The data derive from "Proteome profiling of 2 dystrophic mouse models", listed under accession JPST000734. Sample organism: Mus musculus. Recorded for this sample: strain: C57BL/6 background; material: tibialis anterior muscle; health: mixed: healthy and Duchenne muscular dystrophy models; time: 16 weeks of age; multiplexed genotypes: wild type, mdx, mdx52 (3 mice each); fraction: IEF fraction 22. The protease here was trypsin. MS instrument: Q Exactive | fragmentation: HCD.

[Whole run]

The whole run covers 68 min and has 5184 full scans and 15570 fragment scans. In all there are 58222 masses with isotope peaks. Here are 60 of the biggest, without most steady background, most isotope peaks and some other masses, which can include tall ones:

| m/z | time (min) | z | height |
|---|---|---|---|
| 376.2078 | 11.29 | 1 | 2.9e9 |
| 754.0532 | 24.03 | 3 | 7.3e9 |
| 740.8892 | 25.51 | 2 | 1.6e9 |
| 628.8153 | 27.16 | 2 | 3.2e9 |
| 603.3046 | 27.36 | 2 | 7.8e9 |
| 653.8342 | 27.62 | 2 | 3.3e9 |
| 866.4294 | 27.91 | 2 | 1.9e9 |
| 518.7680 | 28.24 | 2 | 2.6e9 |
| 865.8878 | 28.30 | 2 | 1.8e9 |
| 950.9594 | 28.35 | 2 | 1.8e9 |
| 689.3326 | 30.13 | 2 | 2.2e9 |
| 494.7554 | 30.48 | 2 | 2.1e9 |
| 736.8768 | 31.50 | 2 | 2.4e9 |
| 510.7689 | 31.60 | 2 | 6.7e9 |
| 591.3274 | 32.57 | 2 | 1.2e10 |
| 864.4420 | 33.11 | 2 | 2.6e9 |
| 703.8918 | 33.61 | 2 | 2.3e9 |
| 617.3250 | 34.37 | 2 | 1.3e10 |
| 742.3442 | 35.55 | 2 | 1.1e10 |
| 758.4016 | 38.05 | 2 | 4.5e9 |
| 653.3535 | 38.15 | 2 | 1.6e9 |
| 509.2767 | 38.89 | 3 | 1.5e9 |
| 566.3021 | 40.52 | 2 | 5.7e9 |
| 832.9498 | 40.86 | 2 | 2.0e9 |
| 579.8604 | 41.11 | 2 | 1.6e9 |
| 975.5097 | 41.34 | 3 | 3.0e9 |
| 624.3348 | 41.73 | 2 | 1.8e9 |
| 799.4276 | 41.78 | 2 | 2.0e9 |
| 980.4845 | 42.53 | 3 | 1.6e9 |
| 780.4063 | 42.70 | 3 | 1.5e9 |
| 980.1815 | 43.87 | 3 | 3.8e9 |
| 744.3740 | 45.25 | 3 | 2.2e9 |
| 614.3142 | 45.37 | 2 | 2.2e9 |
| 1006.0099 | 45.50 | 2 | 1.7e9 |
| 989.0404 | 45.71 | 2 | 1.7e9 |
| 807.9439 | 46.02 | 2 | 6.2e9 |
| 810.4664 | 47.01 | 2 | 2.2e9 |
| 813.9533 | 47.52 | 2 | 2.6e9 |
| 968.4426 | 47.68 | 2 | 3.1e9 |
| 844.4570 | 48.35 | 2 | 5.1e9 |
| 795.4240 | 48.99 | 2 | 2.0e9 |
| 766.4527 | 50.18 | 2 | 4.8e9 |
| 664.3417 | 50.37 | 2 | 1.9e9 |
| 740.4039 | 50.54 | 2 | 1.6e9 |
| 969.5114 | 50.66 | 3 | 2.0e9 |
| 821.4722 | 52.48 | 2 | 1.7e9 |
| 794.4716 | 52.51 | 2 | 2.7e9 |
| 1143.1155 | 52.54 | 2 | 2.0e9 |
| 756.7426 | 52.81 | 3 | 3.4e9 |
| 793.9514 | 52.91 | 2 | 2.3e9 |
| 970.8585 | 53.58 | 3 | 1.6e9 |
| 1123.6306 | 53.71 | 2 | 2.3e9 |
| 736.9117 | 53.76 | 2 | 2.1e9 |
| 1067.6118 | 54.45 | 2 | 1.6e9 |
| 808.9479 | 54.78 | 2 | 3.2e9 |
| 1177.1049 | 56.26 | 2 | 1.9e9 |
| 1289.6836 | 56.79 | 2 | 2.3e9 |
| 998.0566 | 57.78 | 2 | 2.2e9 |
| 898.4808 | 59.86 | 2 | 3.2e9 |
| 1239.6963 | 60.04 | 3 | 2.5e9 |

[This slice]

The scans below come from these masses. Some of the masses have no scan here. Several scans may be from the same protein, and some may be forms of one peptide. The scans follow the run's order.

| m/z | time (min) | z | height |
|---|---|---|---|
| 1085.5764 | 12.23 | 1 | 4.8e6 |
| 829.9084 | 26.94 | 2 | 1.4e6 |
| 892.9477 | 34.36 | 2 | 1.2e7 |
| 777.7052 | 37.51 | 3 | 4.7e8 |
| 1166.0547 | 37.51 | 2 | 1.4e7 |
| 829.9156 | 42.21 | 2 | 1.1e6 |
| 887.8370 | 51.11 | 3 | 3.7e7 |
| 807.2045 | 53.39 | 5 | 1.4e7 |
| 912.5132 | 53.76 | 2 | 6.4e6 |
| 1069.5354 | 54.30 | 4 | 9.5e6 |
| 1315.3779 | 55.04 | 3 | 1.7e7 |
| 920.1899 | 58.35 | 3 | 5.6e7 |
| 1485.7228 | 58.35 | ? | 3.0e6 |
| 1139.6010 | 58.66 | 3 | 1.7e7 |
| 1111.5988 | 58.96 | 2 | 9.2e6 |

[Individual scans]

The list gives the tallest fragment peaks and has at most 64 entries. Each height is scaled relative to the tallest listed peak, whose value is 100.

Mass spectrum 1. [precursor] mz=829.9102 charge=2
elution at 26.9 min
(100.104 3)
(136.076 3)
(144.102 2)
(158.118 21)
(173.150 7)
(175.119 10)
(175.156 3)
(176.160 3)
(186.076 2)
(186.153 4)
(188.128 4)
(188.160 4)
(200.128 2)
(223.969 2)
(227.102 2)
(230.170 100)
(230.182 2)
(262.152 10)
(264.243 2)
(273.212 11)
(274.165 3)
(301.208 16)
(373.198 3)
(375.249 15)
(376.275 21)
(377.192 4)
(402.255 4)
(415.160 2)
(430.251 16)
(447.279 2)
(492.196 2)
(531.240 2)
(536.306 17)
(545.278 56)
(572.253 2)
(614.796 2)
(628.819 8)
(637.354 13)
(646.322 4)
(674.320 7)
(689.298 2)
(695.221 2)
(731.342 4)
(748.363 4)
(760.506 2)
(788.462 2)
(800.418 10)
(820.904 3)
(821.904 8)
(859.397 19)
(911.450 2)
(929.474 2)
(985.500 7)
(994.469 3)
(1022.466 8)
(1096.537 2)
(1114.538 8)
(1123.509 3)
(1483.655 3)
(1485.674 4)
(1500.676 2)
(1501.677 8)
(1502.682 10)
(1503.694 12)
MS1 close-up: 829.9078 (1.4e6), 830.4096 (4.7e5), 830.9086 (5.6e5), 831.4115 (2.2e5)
Interpretation: [TMT6plex]-AEDQ[Deamidated]GQYTC[Carbamidomethyl]K[TMT6plex]
Probability: 99%
Close rivals: none
Protein: Titin (Ttn, A2ASS6)
Ion assignments:
- 136.08: imm Y
- 230.17: tag ion
- 273.21: a1
- 301.21: b1
- 376.28: y1
- 402.26: a2
- 430.25: b2
- 536.31: y2
- 545.28: b3
- 637.35: y3
- 646.32: a4
- 674.32: b4
- 731.34: b5
- 800.42: y4
- 820.90: precursor-H2O(2+)
- 859.40: b6
- 911.45: y5-NH3
- 985.50: y6
- 994.47: a7
- 1022.47: b7
- 1096.54: y7-H2O
- 1114.54: y7
- 1123.51: b8

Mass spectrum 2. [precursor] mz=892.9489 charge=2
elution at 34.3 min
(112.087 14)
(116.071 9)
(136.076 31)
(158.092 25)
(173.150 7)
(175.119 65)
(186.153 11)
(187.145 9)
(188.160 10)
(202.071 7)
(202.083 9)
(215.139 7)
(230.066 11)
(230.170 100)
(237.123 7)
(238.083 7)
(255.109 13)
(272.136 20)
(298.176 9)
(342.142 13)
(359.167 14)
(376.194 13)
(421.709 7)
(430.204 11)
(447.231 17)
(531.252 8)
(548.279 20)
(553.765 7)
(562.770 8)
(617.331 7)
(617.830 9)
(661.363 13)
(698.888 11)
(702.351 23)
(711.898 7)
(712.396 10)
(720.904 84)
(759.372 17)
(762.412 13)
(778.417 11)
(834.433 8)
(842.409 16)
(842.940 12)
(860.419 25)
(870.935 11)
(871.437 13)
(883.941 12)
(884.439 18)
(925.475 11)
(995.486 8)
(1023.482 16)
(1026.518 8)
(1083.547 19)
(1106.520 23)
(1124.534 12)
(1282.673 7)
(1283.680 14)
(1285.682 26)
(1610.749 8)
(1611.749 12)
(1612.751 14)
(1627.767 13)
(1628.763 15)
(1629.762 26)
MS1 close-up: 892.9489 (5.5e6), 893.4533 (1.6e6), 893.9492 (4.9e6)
Interpretation: [TMT6plex]-EDK[Succinyl]GTYTITASNR
Probability: 90%
Close rivals: none
Protein: Titin (Ttn, A2ASS6)
Ion assignments:
- 112.09: imm R-NH3
- 136.08: imm Y
- 158.09: y1-NH3
- 175.12: y1
- 187.15: internal-TI-CO
- 202.08: internal-SN
- 215.14: internal-TI
- 230.17: tag ion
- 272.14: y2-NH3
- 359.17: y3-NH3
- 376.19: y3
- 430.20: y4-NH3
- 447.23: y4
- 531.25: y5-NH3
- 548.28: y5
- 553.77: b7-H2O(2+)
- 562.77: b7(2+)
- 661.36: y6
- 702.35: b3
- 759.37: b4
- 762.41: y7
- 842.41: b5-H2O
- 860.42: b5
- 883.94: precursor-H2O(2+)
- 884.44: precursor-NH3(2+)
- 925.48: y8
- 995.49: a6
- 1023.48: b6
- 1026.52: y9
- 1083.55: y10
- 1106.52: b7-H2O
- 1124.53: b7

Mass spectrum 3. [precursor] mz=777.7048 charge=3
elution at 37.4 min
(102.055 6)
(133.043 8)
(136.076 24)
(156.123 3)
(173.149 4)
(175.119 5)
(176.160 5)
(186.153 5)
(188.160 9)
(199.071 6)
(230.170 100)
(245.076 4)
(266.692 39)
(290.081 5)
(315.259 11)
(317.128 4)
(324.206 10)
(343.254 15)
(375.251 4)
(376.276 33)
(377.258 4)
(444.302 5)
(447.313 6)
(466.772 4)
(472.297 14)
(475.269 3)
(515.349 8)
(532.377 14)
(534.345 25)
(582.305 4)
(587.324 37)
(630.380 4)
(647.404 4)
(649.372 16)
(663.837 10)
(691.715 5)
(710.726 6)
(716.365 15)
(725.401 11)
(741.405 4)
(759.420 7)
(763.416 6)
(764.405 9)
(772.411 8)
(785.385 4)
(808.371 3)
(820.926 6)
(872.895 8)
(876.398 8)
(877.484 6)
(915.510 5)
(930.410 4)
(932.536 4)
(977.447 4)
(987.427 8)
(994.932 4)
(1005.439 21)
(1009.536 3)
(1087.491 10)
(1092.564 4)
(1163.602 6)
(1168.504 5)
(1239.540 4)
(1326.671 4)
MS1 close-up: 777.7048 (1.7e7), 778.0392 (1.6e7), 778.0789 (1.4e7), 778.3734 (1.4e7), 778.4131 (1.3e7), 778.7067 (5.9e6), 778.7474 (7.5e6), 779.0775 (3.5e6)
Interpretation: [TMT6plex]-LEDEC[Carbamidomethyl]EYAC[Carbamidomethyl]GVEDRK[TMT6plex]
Probability: 99%
Close rivals: none
Protein: Titin (Ttn, A2ASS6)
Ion assignments:
- 102.06: imm E
- 133.04: imm C(cam)
- 136.08: imm Y
- 230.17: tag ion
- 245.08: internal-ED
- 266.69: y2(2+)
- 290.08: internal-EC[Carbamidomethyl]
- 315.26: a1
- 317.13: internal-C[Carbamidomethyl]GV
- 324.21: y3(2+)
- 343.25: b1
- 376.28: y1
- 444.30: a2
- 466.77: y6(2+)
- 472.30: b2
- 515.35: y2-NH3
- 532.38: y2
- 582.31: y8(2+)
- 587.32: b3
- 630.38: y3-NH3
- 647.40: y3
- 663.84: y9(2+)
- 716.37: b4
- 759.42: y4-NH3
- 808.37: y11(2+)
- 872.90: y12(2+)
- 876.40: b5
- 915.51: y6-NH3
- 930.41: y13(2+)
- 932.54: y6
- 977.45: a6
- 987.43: b6-H2O
- 994.93: y14(2+)
- 1005.44: b6
- 1092.56: y7
- 1163.60: y8
- 1168.50: b7
- 1239.54: b8
- 1326.67: y9

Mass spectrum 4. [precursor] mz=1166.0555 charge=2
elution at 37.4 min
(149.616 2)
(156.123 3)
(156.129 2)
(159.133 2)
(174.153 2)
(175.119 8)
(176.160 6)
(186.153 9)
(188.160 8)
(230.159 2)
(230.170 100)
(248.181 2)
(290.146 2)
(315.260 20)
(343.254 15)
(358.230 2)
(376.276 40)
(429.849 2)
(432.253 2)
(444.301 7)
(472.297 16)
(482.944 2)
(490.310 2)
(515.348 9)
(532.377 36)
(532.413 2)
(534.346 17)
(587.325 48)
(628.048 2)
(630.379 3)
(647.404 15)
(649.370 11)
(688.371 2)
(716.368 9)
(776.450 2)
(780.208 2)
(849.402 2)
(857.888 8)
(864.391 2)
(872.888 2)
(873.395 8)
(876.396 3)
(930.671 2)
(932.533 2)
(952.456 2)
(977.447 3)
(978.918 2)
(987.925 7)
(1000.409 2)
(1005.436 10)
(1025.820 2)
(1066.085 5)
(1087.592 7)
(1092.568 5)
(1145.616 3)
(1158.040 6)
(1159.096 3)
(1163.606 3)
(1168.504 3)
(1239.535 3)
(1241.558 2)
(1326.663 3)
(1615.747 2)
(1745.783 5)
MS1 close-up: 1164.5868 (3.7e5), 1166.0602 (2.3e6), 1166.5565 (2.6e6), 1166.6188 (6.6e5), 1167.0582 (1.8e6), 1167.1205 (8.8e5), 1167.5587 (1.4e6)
Same neutral mass as scan 3, in a different charge state and at about the same time. Recurring here: scan 3's y1, y2, y3, y6, y7, y8, y9 and y12(2+).
Interpretation: [TMT6plex]-LEDEC[Carbamidomethyl]EYAC[Carbamidomethyl]GVEDRK[TMT6plex]
Probability: 99%
Close rivals: none
Protein: Titin (Ttn, A2ASS6)
Ion assignments:
- 230.17: tag ion
- 315.26: a1
- 343.25: b1
- 376.28: y1
- 444.30: a2
- 472.30: b2
- 515.35: y2-NH3
- 532.38: y2
- 587.33: b3
- 630.38: y3-NH3
- 647.40: y3
- 688.37: a4
- 716.37: b4
- 776.45: y4
- 864.39: y12-NH3(2+)
- 872.89: y12(2+)
- 876.40: b5
- 932.53: y6
- 977.45: a6
- 1005.44: b6
- 1092.57: y7
- 1163.61: y8
- 1168.50: b7
- 1239.54: b8
- 1326.66: y9
- 1615.75: y11

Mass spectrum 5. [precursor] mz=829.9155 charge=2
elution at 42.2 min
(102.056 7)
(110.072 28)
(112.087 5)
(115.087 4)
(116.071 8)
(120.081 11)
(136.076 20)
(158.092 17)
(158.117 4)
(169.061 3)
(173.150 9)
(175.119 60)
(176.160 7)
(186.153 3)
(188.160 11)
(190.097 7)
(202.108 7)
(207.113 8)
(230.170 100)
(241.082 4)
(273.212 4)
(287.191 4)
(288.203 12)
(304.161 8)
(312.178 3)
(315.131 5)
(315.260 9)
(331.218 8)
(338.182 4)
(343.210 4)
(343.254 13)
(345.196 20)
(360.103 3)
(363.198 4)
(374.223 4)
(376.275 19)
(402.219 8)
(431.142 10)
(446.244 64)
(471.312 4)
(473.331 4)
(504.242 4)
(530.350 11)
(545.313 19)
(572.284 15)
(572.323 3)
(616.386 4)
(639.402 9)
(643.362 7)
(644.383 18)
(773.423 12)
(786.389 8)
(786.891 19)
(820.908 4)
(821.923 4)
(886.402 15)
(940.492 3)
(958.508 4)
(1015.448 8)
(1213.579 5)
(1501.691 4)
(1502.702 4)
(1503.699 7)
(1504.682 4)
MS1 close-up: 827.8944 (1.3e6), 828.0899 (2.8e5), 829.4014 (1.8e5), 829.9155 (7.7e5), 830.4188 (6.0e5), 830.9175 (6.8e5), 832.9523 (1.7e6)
Interpretation: [TMT6plex]-TDVVEGQEYSFR
Probability: 99%
Close rivals: none
Protein: Titin (Ttn, A2ASS6)
Ion assignments:
- 102.06: imm E
- 112.09: imm R-NH3
- 120.08: imm F
- 136.08: imm Y
- 158.09: y1-NH3
- 175.12: y1
- 230.17: tag ion
- 315.13: internal-EGQ
- 331.22: b1
- 446.24: b2
- 545.31: b3
- 572.28: y4
- 616.39: a4
- 644.38: b4
- 773.42: b5
- 820.91: precursor-H2O(2+)
- 886.40: y7
- 940.49: b7-H2O
- 958.51: b7
- 1015.45: y8
- 1213.58: y10

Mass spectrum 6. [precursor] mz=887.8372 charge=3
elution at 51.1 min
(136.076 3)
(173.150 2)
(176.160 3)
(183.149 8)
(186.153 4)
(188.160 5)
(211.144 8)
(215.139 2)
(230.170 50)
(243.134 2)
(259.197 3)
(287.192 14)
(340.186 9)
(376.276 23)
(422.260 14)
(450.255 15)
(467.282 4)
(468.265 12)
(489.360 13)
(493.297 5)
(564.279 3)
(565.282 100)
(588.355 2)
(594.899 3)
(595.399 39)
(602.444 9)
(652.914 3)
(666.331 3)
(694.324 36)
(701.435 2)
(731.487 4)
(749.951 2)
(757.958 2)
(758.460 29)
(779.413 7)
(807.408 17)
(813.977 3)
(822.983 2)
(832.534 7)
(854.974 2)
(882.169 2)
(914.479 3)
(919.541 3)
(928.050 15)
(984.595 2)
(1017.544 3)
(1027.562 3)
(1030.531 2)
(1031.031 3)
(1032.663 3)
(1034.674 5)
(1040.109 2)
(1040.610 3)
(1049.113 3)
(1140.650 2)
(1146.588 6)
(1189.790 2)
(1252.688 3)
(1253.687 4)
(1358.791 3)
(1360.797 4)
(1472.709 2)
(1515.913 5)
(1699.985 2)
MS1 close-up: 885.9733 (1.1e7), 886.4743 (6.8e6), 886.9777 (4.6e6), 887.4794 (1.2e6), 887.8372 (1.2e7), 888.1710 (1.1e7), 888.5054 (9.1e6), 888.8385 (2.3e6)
Interpretation: [TMT6plex]-GYDEIPLEPNDK[TMT6plex]TEILK[TMT6plex]
Probability: 99%
Close rivals: none
Protein: Titin (Ttn, A2ASS6)
Ion assignments:
- 136.08: imm Y
- 183.15: internal-IP-CO
- 211.14: internal-IP
- 215.14: internal-EI-CO
- 230.17: tag ion
- 243.13: internal-EI
- 259.20: a1
- 287.19: b1
- 340.19: internal-EIP
- 376.28: y1
- 422.26: a2
- 450.26: b2
- 489.36: y2
- 565.28: b3
- 588.36: internal-K[TMT6plex]TE
- 595.40: y6(2+)
- 602.44: y3
- 652.91: y7(2+)
- 666.33: a4
- 694.32: b4
- 701.44: internal-K[TMT6plex]TEI
- 731.49: y4
- 749.95: y9-NH3(2+)
- 758.46: y9(2+)
- 779.41: a5
- 807.41: b5
- 813.98: y10-H2O(2+)
- 822.98: y10(2+)
- 832.53: y5
- 882.17: precursor-NH3(3+)
- 914.48: internal-PNDK[TMT6plex]TE
- 919.54: y12-NH3(2+)
- 928.05: y12(2+)
- 984.60: y13(2+)
- 1017.54: b7
- 1030.53: b14(2+)
- 1031.03: b14(2+) M+1
- 1040.11: y14-H2O(2+)
- 1040.61: y14-NH3(2+)
- 1049.11: y14(2+)
- 1146.59: b8
- 1189.79: y6
- 1472.71: b11
- 1515.91: y9

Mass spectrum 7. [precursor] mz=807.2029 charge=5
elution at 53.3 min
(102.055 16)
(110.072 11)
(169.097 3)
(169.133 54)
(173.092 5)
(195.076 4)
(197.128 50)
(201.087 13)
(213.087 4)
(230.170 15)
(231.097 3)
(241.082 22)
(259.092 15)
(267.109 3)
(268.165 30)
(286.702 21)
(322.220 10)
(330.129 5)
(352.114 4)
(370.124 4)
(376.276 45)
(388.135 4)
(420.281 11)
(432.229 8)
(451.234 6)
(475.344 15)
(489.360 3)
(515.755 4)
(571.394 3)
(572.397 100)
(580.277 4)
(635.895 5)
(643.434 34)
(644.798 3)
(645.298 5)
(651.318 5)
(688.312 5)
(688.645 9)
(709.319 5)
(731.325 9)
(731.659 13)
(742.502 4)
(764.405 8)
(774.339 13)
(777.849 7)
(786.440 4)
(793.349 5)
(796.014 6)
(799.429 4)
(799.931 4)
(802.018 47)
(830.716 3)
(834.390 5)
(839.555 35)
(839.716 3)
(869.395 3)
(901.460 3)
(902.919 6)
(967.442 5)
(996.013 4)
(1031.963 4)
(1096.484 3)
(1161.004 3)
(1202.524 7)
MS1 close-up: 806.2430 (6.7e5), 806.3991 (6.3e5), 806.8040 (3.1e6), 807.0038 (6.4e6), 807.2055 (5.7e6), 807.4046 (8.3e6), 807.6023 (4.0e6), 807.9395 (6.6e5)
Interpretation: [TMT6plex]-EEYIHEEEEHLHEEEETIAEEEVVPVAPVK[TMT6plex] via the M+2 peak
Probability: 99%
Close rivals: none
Protein: Titin (Ttn, A2ASS6)
Ion assignments:
- 102.06: imm E
- 110.07: imm H
- 169.10: internal-AP
- 169.13: internal-VP-CO
- 173.09: internal-AE-CO
- 197.13: internal-VP
- 201.09: internal-AE
- 213.09: internal-ET-H2O
- 230.17: tag ion
- 231.10: internal-ET
- 241.08: internal-EE-H2O
- 259.09: internal-EE
- 267.11: internal-HE
- 268.17: internal-PVA
- 286.70: y3(2+)
- 322.22: y4(2+)
- 330.13: internal-AEE
- 370.12: internal-EEE-H2O
- 376.28: y1
- 388.14: internal-EEE
- 420.28: y6(2+)
- 451.23: b5(2+)
- 475.34: y2
- 515.76: b6(2+)
- 572.40: y3
- 580.28: b7(2+)
- 643.43: y4
- 644.80: b8(2+)
- 645.30: b13(3+)
- 651.32: b3
- 688.31: b14(3+)
- 688.65: b14(3+) M+1
- 709.32: b9(2+)
- 731.33: b15(3+)
- 731.66: b15(3+) M+1
- 742.50: y5
- 764.41: b4
- 774.34: b16(3+)
- 777.85: b10(2+)
- 834.39: b11(2+)
- 839.56: y6
- 869.40: b19(3+)
- 901.46: b5
- 902.92: b12(2+)
- 967.44: b13(2+)
- 1031.96: b14(2+)
- 1096.48: b15(2+)
- 1161.00: b16(2+)
- 1202.52: b17-H2O(2+)

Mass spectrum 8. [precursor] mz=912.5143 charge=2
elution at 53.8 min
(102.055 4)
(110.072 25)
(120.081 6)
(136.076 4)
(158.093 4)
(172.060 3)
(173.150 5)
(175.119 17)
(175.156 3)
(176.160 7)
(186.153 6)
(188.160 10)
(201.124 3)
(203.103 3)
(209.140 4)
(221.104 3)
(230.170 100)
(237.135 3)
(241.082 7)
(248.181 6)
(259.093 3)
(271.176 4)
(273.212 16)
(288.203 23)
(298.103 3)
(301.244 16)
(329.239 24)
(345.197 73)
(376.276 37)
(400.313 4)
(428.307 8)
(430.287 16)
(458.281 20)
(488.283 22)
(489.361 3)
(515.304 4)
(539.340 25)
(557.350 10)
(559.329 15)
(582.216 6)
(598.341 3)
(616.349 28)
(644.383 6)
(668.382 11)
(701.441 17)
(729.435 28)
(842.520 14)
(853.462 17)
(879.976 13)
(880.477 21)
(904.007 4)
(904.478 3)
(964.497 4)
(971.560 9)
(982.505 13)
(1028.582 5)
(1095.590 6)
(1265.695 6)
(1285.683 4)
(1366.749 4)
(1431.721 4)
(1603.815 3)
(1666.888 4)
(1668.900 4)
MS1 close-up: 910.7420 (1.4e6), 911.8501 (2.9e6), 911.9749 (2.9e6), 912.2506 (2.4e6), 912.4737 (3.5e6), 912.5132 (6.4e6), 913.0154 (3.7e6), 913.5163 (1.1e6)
Interpretation: [TMT6plex]-DITGLIEGQEYK[TMT6plex]
Probability: 99%
Close rivals: none
Protein: Titin (Ttn, A2ASS6)
Ion assignments:
- 102.06: imm E
- 136.08: imm Y
- 230.17: tag ion
- 345.20: b1
- 376.28: y1
- 430.29: a2
- 458.28: b2
- 539.34: y2
- 559.33: b3
- 598.34: b4-H2O
- 616.35: b4
- 668.38: y3
- 701.44: a5
- 729.44: b5
- 842.52: b6
- 853.46: y5
- 904.01: precursor-NH3(2+)
- 964.50: y6-H2O
- 971.56: b7
- 982.51: y6
- 1028.58: b8
- 1095.59: y7
- 1265.70: y9
- 1285.68: b10
- 1366.75: y10
- 1431.72: b11-NH3

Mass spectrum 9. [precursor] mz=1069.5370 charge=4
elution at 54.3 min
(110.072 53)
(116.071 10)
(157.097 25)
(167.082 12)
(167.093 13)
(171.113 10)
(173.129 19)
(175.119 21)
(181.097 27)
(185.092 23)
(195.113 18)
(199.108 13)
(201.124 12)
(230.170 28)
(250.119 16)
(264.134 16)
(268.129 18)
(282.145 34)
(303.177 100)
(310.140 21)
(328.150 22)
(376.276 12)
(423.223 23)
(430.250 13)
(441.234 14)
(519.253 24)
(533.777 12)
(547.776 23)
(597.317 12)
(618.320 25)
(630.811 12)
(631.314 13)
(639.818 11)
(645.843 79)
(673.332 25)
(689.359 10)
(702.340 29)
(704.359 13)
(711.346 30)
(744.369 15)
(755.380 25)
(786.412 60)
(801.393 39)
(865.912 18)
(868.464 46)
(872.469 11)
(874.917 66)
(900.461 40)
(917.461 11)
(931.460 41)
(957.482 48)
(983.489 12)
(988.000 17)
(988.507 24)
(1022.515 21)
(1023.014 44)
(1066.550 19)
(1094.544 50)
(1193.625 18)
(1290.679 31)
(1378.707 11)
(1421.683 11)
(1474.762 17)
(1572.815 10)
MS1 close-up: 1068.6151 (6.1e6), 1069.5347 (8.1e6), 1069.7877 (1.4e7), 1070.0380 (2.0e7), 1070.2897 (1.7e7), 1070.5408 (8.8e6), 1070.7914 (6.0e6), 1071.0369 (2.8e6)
Interpretation: [TMT6plex]-AENEAGVGHPSE[Methyl]PTEILSIEDPTSPPSPPLDLHVTDAGR
Probability: 90%
Close rivals: none
Protein: Titin (Ttn, A2ASS6)
Ion assignments:
- 110.07: imm H
- 157.10: internal-GV
- 167.08: internal-PS-H2O
- 171.11: internal-PT-CO
- 173.13: internal-LS-CO
- 175.12: y1
- 181.10: internal-PT-H2O
- 185.09: internal-PS
- 195.11: internal-PP
- 199.11: internal-PT
- 201.12: internal-LS
- 230.17: tag ion
- 264.13: internal-SPP-H2O
- 282.15: internal-SPP
- 303.18: y3
- 310.14: internal-PSE[Methyl]-H2O
- 328.15: internal-PSE[Methyl]
- 423.22: internal-PPLD
- 430.25: b2
- 441.23: internal-PTEI
- 519.25: y5
- 547.78: b9(2+)
- 597.32: y11(2+)
- 618.32: y6
- 630.81: b11-H2O(2+)
- 631.31: b11-H2O(2+) M+1
- 639.82: b11(2+)
- 645.84: y12(2+)
- 673.33: b4
- 689.36: y13(2+)
- 702.34: b12-H2O(2+)
- 711.35: b12(2+)
- 744.37: b5
- 755.38: y7
- 786.41: y15(2+)
- 801.39: b6
- 865.91: b15-H2O(2+)
- 868.46: y8
- 872.47: a7
- 874.92: b15(2+)
- 900.46: b7
- 931.46: b16(2+)
- 957.48: b8
- 983.49: y9
- 988.00: b17(2+)
- 988.51: b17(2+) M+1
- 1022.52: b18-H2O(2+)
- 1023.01: b18-NH3(2+)
- 1066.55: a9
- 1094.54: b9
- 1193.63: y11
- 1290.68: y12
- 1421.68: b12
- 1474.76: y14

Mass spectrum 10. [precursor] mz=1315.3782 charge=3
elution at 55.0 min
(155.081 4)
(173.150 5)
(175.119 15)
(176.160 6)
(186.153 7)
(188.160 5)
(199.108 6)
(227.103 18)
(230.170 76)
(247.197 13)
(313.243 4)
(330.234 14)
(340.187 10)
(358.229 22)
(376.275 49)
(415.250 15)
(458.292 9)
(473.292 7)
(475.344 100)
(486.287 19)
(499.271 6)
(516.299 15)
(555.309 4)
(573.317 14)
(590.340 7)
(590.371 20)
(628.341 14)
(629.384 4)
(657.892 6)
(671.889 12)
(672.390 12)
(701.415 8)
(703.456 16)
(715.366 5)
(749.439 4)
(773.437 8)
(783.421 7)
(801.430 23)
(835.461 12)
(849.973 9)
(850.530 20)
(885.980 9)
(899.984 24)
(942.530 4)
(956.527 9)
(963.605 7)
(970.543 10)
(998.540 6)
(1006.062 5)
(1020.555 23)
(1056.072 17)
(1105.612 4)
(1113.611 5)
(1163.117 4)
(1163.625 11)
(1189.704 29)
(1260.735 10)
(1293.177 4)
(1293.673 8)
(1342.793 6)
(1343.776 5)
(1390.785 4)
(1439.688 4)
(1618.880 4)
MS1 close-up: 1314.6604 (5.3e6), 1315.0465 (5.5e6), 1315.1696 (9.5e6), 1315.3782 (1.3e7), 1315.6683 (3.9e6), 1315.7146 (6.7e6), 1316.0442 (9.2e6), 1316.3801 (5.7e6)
Interpretation: [TMT6plex]-QGASK[Succinyl]PSK[TMT6plex]PTEEIQAVDTQEAPEIFLDVK[TMT6plex] via the M+1 peak
Probability: 90%
Close rivals: none
Protein: Titin (Ttn, A2ASS6)
Ion assignments:
- 199.11: internal-PT
- 227.10: internal-PE
- 230.17: tag ion
- 330.23: a1
- 340.19: internal-PEI
- 358.23: b1
- 376.28: y1
- 415.25: b2
- 458.29: a3
- 475.34: y2
- 486.29: b3
- 555.31: b4-H2O
- 573.32: b4
- 590.37: y3
- 671.89: b8(2+)
- 672.39: b8(2+) M+1
- 703.46: y4
- 715.37: internal-PEIFLD
- 773.44: a5
- 783.42: b5-H2O
- 801.43: b5
- 835.46: b11(2+)
- 850.53: y5
- 899.98: b12(2+)
- 956.53: b13(2+)
- 963.61: y6
- 1020.56: b14(2+)
- 1056.07: b15(2+)
- 1105.61: b16(2+)
- 1163.12: b17(2+)
- 1163.63: b17(2+) M+1
- 1189.70: y8
- 1260.74: y9
- 1618.88: y12

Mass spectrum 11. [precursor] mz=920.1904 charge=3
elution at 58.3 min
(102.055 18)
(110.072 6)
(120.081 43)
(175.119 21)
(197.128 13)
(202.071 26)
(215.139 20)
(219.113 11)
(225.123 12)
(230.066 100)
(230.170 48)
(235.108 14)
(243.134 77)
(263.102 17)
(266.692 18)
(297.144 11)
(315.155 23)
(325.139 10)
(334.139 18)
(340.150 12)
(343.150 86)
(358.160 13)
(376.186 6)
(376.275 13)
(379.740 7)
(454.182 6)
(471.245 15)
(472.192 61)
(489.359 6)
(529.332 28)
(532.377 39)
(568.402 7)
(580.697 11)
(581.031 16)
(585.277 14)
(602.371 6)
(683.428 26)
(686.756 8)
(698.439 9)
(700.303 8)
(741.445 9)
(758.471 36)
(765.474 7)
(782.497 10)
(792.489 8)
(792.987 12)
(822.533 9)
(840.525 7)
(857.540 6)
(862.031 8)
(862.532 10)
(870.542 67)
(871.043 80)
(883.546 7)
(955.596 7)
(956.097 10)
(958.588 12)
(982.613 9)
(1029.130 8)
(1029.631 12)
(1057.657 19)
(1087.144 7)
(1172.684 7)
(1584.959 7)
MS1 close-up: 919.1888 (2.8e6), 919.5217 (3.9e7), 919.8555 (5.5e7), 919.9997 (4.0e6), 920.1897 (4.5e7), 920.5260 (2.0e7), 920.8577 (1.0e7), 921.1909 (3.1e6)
Interpretation: [TMT6plex]-EIELDFAVPLK[Succinyl]DVTVPEK[TMT6plex]R via the M+2 peak
Probability: 40%
Close rivals: something unlisted - 60%
Protein: Titin (Ttn, A2ASS6), if the peptide is right
Ion assignments:
- 102.06: imm E
- 120.08: imm F
- 175.12: y1
- 230.17: tag ion
- 266.69: y2(2+)
- 379.74: y4(2+)
- 529.33: y7(2+)
- 532.38: y2
- 741.45: y4-NH3
- 758.47: y4
- 857.54: y5
- 958.59: y6
- 1057.66: y7
- 1172.68: y8

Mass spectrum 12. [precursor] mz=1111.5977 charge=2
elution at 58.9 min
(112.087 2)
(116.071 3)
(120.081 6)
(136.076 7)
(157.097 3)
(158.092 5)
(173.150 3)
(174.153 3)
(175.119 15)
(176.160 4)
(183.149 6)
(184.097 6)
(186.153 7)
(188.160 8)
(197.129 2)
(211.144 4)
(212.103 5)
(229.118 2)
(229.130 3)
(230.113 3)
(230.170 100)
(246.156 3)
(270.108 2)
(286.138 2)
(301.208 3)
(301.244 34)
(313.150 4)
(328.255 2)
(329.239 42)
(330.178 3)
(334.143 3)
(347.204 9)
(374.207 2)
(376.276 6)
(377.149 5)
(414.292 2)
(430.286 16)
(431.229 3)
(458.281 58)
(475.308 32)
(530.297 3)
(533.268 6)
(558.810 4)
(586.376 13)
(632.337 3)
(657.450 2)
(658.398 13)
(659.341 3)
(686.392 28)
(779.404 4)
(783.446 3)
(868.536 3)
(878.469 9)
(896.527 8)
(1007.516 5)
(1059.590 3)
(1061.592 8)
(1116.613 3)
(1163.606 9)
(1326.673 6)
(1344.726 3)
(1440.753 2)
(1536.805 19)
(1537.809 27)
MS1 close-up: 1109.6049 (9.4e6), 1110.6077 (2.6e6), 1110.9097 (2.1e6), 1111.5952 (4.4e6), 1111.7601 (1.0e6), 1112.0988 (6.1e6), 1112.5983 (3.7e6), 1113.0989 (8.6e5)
Interpretation: [TMT6plex]-VEK[Succinyl]PLYGVEVFVGETAR
Probability: 90%
Close rivals: none
Protein: Titin (Ttn, A2ASS6)
Ion assignments:
- 112.09: imm R-NH3
- 120.08: imm F
- 136.08: imm Y
- 157.10: internal-GV
- 158.09: y1-NH3
- 175.12: y1
- 183.15: internal-PL-CO
- 211.14: internal-PL
- 229.12: internal-VE
- 229.13: y2-NH3
- 230.17: tag ion
- 246.16: y2
- 286.14: internal-GVE
- 301.24: a1
- 329.24: b1
- 330.18: y3-NH3
- 347.20: y3
- 374.21: internal-PLY
- 430.29: a2
- 431.23: y8-NH3(2+)
- 458.28: b2
- 530.30: internal-PLYGV
- 533.27: y5
- 632.34: y6
- 658.40: a3
- 659.34: internal-PLYGVE
- 686.39: b3
- 779.40: y7
- 783.45: b4
- 868.54: a5
- 878.47: y8
- 896.53: b5
- 1007.52: y9
- 1059.59: b6
- 1116.61: b7
- 1163.61: y11
- 1326.67: y12
- 1344.73: b9
- 1536.81: y14
- 1537.81: y14 M+1

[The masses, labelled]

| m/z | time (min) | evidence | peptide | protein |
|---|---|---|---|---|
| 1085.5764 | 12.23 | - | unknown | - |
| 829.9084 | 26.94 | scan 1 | [TMT6plex]-AEDQ[Deamidated]GQYTC[Carbamidomethyl]K[TMT6plex] | Ttn |
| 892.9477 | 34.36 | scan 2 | [TMT6plex]-EDK[Succinyl]GTYTITASNR | Ttn |
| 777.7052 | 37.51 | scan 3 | [TMT6plex]-LEDEC[Carbamidomethyl]EYAC[Carbamidomethyl]GVEDRK[TMT6plex] | Ttn |
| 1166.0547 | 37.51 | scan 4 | [TMT6plex]-LEDEC[Carbamidomethyl]EYAC[Carbamidomethyl]GVEDRK[TMT6plex] | Ttn |
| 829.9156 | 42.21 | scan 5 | [TMT6plex]-TDVVEGQEYSFR | Ttn |
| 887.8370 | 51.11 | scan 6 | [TMT6plex]-GYDEIPLEPNDK[TMT6plex]TEILK[TMT6plex] | Ttn |
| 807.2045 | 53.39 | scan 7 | [TMT6plex]-EEYIHEEEEHLHEEEETIAEEEVVPVAPVK[TMT6plex] via the M+2 peak | Ttn |
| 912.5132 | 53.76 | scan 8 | [TMT6plex]-DITGLIEGQEYK[TMT6plex] | Ttn |
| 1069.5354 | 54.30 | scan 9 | [TMT6plex]-AENEAGVGHPSE[Methyl]PTEILSIEDPTSPPSPPLDLHVTDAGR | Ttn |
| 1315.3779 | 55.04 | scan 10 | [TMT6plex]-QGASK[Succinyl]PSK[TMT6plex]PTEEIQAVDTQEAPEIFLDVK[TMT6plex] via the M+1 peak | Ttn |
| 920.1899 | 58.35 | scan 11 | [TMT6plex]-EIELDFAVPLK[Succinyl]DVTVPEK[TMT6plex]R via the M+2 peak (only a guess) | Ttn, if the peptide is right |
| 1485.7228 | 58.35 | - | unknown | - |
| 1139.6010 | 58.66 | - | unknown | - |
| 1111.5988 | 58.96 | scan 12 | [TMT6plex]-VEK[Succinyl]PLYGVEVFVGETAR | Ttn |

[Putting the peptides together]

- Scans 1, 2, 3, 4, 5, 6, 7, 8, 9, 10 and 12: 10 peptides of Titin (Ttn, A2ASS6). These scans cover residues 9696-9705, 10824-10853, 13130-13146, 13542-13558, 14675-14689, 15042-15053, 15456-15484, 16049-16087, 17044-17055 and 17259-17271 of its 35213 residues. Scan 11 may belong here too.